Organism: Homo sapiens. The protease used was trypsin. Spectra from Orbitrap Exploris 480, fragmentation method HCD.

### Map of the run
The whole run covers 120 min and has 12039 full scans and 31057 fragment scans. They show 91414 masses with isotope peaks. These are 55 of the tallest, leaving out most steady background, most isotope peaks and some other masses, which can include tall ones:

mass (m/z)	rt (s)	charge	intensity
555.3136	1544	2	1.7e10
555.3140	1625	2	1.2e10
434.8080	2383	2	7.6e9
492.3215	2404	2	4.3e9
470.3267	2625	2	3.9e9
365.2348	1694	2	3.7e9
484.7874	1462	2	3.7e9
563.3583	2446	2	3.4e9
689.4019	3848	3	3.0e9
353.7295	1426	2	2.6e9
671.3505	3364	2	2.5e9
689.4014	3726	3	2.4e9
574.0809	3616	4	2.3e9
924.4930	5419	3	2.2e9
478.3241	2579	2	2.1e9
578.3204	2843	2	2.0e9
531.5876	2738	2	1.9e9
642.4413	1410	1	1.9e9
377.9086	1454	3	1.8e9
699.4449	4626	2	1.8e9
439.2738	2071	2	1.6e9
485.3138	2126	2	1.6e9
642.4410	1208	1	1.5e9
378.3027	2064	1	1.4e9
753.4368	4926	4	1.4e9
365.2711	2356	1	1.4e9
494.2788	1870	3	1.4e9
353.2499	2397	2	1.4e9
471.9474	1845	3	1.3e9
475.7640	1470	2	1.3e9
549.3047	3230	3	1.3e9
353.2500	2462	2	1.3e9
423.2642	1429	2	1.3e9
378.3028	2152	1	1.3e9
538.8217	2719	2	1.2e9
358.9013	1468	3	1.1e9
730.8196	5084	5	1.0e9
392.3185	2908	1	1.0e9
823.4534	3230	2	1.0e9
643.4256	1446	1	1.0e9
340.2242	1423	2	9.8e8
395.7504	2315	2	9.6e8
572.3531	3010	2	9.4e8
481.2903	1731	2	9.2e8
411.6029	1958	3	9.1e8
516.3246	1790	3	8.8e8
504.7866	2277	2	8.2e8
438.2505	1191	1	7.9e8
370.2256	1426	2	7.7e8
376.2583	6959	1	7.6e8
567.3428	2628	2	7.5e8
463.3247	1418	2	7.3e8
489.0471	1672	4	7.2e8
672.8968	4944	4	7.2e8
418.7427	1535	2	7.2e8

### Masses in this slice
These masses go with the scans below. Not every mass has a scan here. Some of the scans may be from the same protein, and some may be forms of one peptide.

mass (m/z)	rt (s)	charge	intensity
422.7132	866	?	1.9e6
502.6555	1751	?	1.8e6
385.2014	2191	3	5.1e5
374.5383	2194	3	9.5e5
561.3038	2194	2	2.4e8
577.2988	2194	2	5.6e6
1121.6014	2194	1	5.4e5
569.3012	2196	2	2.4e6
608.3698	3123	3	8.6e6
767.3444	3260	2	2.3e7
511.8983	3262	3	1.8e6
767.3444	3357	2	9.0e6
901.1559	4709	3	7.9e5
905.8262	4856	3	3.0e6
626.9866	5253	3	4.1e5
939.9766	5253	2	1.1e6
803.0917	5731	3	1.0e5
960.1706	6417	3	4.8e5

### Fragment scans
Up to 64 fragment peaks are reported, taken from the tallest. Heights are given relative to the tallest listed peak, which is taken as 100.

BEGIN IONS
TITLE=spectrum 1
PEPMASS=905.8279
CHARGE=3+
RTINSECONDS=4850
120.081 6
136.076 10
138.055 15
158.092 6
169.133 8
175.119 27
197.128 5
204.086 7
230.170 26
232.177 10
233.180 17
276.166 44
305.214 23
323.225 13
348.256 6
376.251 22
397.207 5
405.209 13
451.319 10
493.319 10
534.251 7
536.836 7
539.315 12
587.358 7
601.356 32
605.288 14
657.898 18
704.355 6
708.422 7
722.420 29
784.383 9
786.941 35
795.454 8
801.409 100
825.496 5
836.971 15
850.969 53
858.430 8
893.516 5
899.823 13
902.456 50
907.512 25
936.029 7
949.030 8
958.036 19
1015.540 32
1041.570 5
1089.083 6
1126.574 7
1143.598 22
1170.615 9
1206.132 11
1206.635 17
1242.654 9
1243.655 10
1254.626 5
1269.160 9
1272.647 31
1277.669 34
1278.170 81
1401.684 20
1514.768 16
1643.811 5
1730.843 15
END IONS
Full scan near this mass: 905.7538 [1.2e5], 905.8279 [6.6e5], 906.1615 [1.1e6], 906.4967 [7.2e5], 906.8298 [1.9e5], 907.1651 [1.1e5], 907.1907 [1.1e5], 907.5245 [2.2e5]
Likeliest peptide: unidentified

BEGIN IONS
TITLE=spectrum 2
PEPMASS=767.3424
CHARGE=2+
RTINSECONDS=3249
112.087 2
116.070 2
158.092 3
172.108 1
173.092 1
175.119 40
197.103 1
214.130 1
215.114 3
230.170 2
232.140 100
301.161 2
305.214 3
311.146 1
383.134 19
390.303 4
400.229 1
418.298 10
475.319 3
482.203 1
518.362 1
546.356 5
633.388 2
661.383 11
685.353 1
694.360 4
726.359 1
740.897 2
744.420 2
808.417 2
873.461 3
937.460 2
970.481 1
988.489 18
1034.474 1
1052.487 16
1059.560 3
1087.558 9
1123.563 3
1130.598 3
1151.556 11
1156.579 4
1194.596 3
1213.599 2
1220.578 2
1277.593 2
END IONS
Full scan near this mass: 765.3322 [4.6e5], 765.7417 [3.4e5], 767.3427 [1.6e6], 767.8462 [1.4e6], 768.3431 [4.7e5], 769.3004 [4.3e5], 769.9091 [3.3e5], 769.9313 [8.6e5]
Likeliest peptide: [TMTpro]-LGADM[Oxidation]EDVC[Trioxidation]GR (prob. 90%)
Source protein: Apolipoprotein E (APOE, P02649)
Matched peaks:
ion	m/z
y2	232.140
y1	175.119
y3	383.134
b7-CH4SO	988.489
b7	1052.487
b4	661.383
b8	1151.556
b1	418.298
b8-CH4SO	1087.558
b3	546.356
a1	390.303
cleaved tag	305.214
b2	475.319
y1-NH3	158.092
b6-CH4SO	873.461
y2-NH3	215.114
a8	1123.563
b5	808.417
b6	937.460
immonium R-NH3	112.087
b5-CH4SO	744.420
a4	633.388
y4	482.203
a3	518.362
b7-H2O	1034.474
y2-H2O	214.130

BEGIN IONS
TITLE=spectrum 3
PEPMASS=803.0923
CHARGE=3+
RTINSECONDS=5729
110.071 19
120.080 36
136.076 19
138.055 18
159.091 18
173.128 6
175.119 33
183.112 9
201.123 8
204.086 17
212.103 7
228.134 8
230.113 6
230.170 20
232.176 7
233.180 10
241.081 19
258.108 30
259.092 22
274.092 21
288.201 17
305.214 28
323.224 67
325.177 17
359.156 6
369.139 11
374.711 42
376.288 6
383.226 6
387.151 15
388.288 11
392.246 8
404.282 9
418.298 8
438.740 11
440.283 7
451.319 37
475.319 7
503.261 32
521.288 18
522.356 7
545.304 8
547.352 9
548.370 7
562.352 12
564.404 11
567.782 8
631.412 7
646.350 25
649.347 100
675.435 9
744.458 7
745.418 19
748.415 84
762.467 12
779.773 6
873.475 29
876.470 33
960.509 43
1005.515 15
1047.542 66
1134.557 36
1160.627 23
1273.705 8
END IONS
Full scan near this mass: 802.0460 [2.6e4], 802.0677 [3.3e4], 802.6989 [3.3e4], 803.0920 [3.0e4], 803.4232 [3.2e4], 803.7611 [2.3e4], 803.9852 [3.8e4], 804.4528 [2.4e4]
Likeliest peptide: [TMTpro]-SEQVQEELLSSQVTQELR (prob. 99%)
Source protein: Apolipoprotein E (APOE, P02649)
Matched peaks:
ion	m/z
b3	649.347
b4	748.415
y9	1047.542
y8	960.509
b7	1134.557
y1	175.119
b5	876.470
int(EQ)	258.108
y7	873.475
cleaved tag	305.214
y5	646.350
y10	1160.627
int(EE)	259.092
y6	745.418
int(EE-H2O)	241.081
b2	521.288
y2	288.201
b6	1005.515
int(QEE)	387.151
int(QEE-H2O)	369.139
int(LS-H2O)	183.112
y4	545.304
int(QV)	228.134
int(LS)	201.123
b1	392.246
y11	1273.705
int(TQ-H2O)	212.103
int(TQ)	230.113
int(LS-CO)	173.128
int(TQE)	359.156

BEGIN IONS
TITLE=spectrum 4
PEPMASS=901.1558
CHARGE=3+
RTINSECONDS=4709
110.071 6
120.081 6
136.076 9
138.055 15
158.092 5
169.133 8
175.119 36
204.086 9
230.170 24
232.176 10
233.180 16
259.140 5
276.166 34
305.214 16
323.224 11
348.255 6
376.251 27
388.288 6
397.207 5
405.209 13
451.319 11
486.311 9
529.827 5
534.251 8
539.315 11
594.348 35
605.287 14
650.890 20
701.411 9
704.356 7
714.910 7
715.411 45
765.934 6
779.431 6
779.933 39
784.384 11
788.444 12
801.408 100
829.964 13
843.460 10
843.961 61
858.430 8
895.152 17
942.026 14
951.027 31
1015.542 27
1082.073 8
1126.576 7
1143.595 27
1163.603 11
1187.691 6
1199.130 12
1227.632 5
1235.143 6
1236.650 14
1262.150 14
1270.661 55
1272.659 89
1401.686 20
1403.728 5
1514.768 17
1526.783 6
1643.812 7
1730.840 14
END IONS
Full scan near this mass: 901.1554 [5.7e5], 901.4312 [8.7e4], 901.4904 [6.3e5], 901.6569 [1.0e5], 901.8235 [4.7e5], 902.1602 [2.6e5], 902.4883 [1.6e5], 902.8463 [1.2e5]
Likeliest peptide: [TMTpro]-AYK[TMTpro]SELEEQLTPVAEETR (prob. 99%)
Source protein: Apolipoprotein E (APOE, P02649)
Matched peaks:
ion	m/z
y7	801.408
b9++	843.961
b7++	715.411
b8++	779.933
y1	175.119
b5++	594.348
y2	276.166
b11++	951.027
y9	1015.542
b1	376.251
y10	1143.595
y12	1401.686
b6++	650.890
y13	1514.768
precursor-H2O+++	895.152
cleaved tag	305.214
b11-H2O++	942.026
y15	1730.840
y5	605.287
y3	405.209
b2	539.315
y7-NH3	784.384
y17++	1163.603
b3++	486.311
immonium Y	136.076
y16++	1082.073
y4	534.251
y10-NH3	1126.576
y6	704.356
y14	1643.812
a1	348.255
b5	1187.691
y2-NH3	259.140
y1-NH3	158.092
b4++	529.827
int(PVAE)	397.207

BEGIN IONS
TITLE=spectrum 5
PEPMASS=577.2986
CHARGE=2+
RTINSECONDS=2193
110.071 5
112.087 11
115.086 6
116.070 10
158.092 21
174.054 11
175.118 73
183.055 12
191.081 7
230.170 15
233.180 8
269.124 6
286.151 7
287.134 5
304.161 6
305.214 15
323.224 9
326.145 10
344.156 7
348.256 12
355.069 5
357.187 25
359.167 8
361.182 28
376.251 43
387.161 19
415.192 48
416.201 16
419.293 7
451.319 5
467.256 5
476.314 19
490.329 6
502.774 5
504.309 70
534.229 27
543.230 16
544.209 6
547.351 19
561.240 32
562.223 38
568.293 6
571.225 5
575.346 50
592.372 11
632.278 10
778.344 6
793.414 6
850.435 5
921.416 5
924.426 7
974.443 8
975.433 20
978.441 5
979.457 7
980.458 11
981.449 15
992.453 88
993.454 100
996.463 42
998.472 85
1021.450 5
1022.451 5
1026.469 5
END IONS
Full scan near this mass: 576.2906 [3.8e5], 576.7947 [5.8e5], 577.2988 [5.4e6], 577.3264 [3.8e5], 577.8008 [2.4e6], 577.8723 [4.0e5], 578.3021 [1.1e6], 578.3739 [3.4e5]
Likeliest peptide: [TMTpro]-AQAW[Dioxidation]GER (prob. 90%)
Source protein: Apolipoprotein E (APOE, P02649)
Matched peaks:
ion	m/z
y1	175.118
b2	504.309
b3	575.346
b1	376.251
y4-NH3	562.223
y4-H2O	561.240
y3	361.182
y1-NH3	158.092
a2	476.314
a3	547.351
cleaved tag	305.214
a1	348.256
immonium R-NH3	112.087
y5-H2O	632.278
y2-H2O	286.151
y3-NH3	344.156
b4	793.414
precursor-H2O++	568.293
y2	304.161
y6	778.344
b5	850.435
y2-NH3	287.134

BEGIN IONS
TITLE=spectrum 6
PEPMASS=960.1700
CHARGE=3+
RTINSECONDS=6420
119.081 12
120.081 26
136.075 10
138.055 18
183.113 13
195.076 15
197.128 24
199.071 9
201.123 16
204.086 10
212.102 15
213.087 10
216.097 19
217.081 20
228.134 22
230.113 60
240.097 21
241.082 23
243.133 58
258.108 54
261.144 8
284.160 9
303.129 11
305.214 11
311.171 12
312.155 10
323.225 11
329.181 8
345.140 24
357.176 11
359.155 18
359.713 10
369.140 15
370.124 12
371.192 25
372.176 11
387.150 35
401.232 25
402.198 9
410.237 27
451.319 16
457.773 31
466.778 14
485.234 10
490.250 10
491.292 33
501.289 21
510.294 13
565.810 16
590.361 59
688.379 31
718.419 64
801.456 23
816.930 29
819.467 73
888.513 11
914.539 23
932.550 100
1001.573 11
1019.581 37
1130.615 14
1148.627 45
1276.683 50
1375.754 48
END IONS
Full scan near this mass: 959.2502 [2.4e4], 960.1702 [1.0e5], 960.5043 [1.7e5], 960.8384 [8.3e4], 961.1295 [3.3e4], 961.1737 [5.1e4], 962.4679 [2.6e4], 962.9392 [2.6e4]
Likeliest peptide: [TMTpro]-WVQTLSEQVQEELLSSQVTQEL (prob. 99%)
Source protein: Apolipoprotein E (APOE, P02649)
Matched peaks:
ion	m/z
b5	932.550
b4	819.467
b3	718.419
int(QT)	230.113
b2	590.361
y2-H2O	243.133
int(EQ)	258.108
b8	1276.683
b9	1375.754
b7	1148.627
b6	1019.581
int(QEE)	387.150
b1	491.292
y3-H2O	371.192
int(SEQ)	345.140
b4-H2O	801.456
b5-H2O	914.539
int(VQ)	228.134
int(EQ-H2O)	240.097
int(SE)	217.081
int(SQ)	216.097
int(TQE)	359.155
int(LS)	201.123
int(QEE-H2O)	369.140
int(QT-H2O)	212.102
b7-H2O	1130.615
int(LS-H2O)	183.113
int(VQT-H2O)	311.171
int(EQV)	357.176
cleaved tag	305.214
y3-NH3	372.176
b6-H2O	1001.573
int(SSQ)	303.129
int(EQVQ)	485.234
y4	490.250
int(SSQV)	402.198
int(SE-H2O)	199.071
int(VQT)	329.181
y2	261.144

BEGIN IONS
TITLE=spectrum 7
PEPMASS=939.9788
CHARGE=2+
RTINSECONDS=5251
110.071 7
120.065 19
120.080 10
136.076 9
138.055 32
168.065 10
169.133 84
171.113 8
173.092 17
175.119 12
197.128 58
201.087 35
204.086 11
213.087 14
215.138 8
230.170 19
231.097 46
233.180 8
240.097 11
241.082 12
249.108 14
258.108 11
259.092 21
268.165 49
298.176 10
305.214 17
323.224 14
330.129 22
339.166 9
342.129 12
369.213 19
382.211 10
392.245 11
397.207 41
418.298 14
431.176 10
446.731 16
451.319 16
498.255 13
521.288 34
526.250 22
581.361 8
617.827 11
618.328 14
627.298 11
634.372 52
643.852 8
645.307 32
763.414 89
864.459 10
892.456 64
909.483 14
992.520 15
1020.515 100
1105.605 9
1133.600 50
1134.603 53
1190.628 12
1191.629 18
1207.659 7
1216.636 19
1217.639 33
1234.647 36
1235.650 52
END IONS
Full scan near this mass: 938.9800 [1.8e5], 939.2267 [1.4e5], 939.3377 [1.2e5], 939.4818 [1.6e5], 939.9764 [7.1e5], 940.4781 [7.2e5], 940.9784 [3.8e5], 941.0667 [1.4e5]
Likeliest peptide: [TMTpro]-SELEEQLTPVAEET (prob. 99%)
Source protein: Apolipoprotein E (APOE, P02649)
Matched peaks:
ion	m/z
b6	1020.515
b4	763.414
int(PV-CO)	169.133
b5	892.456
int(PV)	197.128
b7 iso1	1134.603
b8 iso1	1235.650
b3	634.372
b7	1133.600
int(PVA)	268.165
y2-H2O	231.097
int(PVAE)	397.207
b8	1234.647
int(AE)	201.087
b2	521.288
y6	645.307
int(AEE)	330.129
int(PVAEE)	526.250
int(EE)	259.092
int(TPVA)	369.213
b8-H2O	1216.636
y1	120.065
cleaved tag	305.214
int(AE-CO)	173.092
a6	992.520
y2	249.108
int(EE-H2O)	241.082
int(EQ)	258.108
b1	392.245
int(EQ-H2O)	240.097
y6-H2O	627.298
int(TPV)	298.176
y4-H2O	431.176
a5	864.459
a7	1105.605
int(LT)	215.138
int(VA)	171.113

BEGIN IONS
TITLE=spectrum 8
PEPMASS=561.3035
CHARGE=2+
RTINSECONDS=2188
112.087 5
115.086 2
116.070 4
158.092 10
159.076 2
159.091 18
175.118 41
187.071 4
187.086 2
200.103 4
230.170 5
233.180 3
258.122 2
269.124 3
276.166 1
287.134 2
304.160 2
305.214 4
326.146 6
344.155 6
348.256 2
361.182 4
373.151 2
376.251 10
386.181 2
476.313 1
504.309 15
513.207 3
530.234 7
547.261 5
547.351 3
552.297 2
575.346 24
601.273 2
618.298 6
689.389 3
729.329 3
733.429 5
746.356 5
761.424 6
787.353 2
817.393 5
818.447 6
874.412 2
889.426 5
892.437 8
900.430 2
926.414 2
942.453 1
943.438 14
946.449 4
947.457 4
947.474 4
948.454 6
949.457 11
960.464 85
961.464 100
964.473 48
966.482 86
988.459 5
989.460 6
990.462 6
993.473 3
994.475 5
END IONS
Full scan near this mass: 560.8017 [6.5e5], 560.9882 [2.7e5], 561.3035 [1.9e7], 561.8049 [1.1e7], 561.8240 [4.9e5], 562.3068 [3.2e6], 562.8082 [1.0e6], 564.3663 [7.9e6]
Relative to scan 5, the neutral mass is about 31.99 Da lighter. The peaks in common include scan 5's b1, b2, b3, y1, y2 and y3. Shifted by that mass: scan 5's b4 to 761.424, b5 to 818.447, y6 to 746.356.
Likeliest peptide: [TMTpro]-AQAWGER (prob. 99%)
Source protein: Apolipoprotein E (APOE, P02649)
Matched peaks:
ion	m/z
y1	175.118
b3	575.346
immonium W	159.091
b2	504.309
b1	376.251
y1-NH3	158.092
y4-NH3	530.234
b5	818.447
y5	618.298
b4	761.424
y3-NH3	344.155
y6	746.356
y4	547.261
immonium R-NH3	112.087
a4	733.429
cleaved tag	305.214
y3	361.182
a3	547.351
y6-NH3	729.329
int(QAW)	386.181
a1	348.256
int(WGE)	373.151
y5-NH3	601.273
precursor-H2O++	552.297
y2-NH3	287.134
y2	304.160
a2	476.313

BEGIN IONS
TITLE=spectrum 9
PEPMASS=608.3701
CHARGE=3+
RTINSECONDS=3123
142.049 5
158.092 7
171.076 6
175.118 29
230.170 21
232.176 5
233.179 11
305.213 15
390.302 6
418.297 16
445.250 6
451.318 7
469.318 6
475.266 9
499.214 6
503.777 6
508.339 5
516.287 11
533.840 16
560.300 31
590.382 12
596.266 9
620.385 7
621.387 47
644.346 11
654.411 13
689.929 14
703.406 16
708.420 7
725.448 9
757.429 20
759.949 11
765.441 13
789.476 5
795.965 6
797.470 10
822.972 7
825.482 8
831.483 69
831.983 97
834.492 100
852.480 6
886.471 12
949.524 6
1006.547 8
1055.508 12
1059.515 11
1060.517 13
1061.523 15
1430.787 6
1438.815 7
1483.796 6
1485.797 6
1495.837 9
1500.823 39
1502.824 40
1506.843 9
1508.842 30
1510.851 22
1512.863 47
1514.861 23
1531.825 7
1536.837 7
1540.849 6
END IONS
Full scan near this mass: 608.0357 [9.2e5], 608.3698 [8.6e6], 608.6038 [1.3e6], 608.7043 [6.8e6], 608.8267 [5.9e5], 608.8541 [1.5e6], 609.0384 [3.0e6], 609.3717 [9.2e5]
Likeliest peptide: [TMTpro]-LSK[TMTpro]ELQAAQAR (prob. 99%)
Source protein: Apolipoprotein E (APOE, P02649)
Matched peaks:
ion	m/z
y1	175.118
y7	757.429
b4++	533.840
b1	418.297
y10++	703.406
cleaved tag	305.213
b7++	689.929
b6++	654.411
b5++	590.382
y8	886.471
y6	644.346
y5	516.287
b8++	725.448
y1-NH3	158.092
a1	390.302
b3++	469.318
y4	445.250
b9++	789.476

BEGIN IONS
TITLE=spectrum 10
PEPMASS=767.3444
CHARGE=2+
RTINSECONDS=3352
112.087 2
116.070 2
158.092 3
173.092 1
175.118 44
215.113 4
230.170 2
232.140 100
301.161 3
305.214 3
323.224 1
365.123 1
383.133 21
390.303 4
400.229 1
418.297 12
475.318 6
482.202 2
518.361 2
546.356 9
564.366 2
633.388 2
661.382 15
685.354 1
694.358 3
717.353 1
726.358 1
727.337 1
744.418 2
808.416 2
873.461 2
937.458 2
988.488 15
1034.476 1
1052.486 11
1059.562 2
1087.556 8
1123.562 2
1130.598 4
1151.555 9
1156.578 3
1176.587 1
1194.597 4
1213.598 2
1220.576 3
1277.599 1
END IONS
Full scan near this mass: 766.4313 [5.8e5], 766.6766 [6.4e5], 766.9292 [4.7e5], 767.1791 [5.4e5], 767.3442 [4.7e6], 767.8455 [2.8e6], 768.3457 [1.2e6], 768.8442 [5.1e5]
Same precursor as scan 2, but 2 min later. The peaks in common include scan 2's b5, b6, b7, b8, y1, y2, y3 and y4.
Likeliest peptide: [TMTpro]-LGADM[Oxidation]EDVC[Trioxidation]GR (prob. 90%)
Source protein: Apolipoprotein E (APOE, P02649)
Matched peaks:
ion	m/z
y2	232.140
y1	175.118
y3	383.133
b4	661.382
b7-CH4SO	988.488
b1	418.297
b7	1052.486
b8	1151.555
b3	546.356
b8-CH4SO	1087.556
b2	475.318
y2-NH3	215.113
a1	390.303
y1-NH3	158.092
cleaved tag	305.214
a3	518.361
b5-CH4SO	744.418
b6-CH4SO	873.461
a8	1123.562
b5	808.416
a4	633.388
immonium R-NH3	112.087
y4	482.202
b6	937.458
b7-H2O	1034.476
y3-H2O	365.123

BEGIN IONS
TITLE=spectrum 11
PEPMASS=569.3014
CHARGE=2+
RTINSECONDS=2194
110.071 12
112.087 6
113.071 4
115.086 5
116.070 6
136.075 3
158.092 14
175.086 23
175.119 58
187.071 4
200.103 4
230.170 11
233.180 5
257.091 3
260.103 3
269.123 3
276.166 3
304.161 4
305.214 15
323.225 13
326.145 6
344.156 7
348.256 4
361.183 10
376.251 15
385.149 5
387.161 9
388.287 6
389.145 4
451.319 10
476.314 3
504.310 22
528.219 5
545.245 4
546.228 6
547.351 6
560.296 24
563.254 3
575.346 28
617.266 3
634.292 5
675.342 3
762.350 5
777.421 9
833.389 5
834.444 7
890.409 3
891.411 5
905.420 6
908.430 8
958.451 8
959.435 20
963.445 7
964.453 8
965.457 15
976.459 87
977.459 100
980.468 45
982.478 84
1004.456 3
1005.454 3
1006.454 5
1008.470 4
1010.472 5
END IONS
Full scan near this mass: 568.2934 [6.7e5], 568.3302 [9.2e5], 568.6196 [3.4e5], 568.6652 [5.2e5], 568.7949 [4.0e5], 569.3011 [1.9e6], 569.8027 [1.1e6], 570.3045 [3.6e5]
Compared with scan 8, the neutral mass is about 16.00 Da heavier. The peaks in common include scan 8's b1, b2, b3, y1, y2 and y3. Moved by the same mass: scan 8's b4 to 777.421, b5 to 834.444, y4 to 563.254, y5 to 634.292, y6 to 762.350.
Likeliest peptide: [TMTpro]-AQAW[Oxidation]GER (prob. 90%)
Source protein: Apolipoprotein E (APOE, P02649)
Matched peaks:
ion	m/z
y1	175.119
b3	575.346
precursor-H2O++	560.296
b2	504.310
b1	376.251
cleaved tag	305.214
y1-NH3	158.092
y3	361.183
b4	777.421
b5	834.444
y3-NH3	344.156
a3	547.351
y4-NH3	546.228
immonium R-NH3	112.087
y6	762.350
y5	634.292
int(W[Oxidation]GE)	389.145
y4-H2O	545.245
a1	348.256
y2	304.161
y4	563.254
y5-NH3	617.266
a2	476.314

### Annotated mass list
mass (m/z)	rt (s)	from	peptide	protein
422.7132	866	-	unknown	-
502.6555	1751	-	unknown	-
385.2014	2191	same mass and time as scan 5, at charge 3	[TMTpro]-AQAW[Dioxidation]GER	APOE
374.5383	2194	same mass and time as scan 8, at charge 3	[TMTpro]-AQAWGER	APOE
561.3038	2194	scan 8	[TMTpro]-AQAWGER	APOE
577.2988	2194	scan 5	[TMTpro]-AQAW[Dioxidation]GER	APOE
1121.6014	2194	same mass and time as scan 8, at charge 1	[TMTpro]-AQAWGER	APOE
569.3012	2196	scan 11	[TMTpro]-AQAW[Oxidation]GER	APOE
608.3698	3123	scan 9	[TMTpro]-LSK[TMTpro]ELQAAQAR	APOE
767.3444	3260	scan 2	[TMTpro]-LGADM[Oxidation]EDVC[Trioxidation]GR	APOE
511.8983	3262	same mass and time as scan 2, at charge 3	[TMTpro]-LGADM[Oxidation]EDVC[Trioxidation]GR	APOE
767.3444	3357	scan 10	[TMTpro]-LGADM[Oxidation]EDVC[Trioxidation]GR	APOE
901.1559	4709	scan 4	[TMTpro]-AYK[TMTpro]SELEEQLTPVAEETR	APOE
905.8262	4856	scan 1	unknown	-
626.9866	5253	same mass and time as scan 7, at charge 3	[TMTpro]-SELEEQLTPVAEET	APOE
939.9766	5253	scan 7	[TMTpro]-SELEEQLTPVAEET	APOE
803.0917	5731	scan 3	[TMTpro]-SEQVQEELLSSQVTQELR	APOE
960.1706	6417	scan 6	[TMTpro]-WVQTLSEQVQEELLSSQVTQEL	APOE

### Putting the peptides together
- Scans 2, 3, 4, 5, 6, 7, 8, 9, 10 and 11: 7 peptides of Apolipoprotein E (APOE, P02649). These scans cover residues 57-79, 91-108, 111-132 and 225-231 of its 317 residues.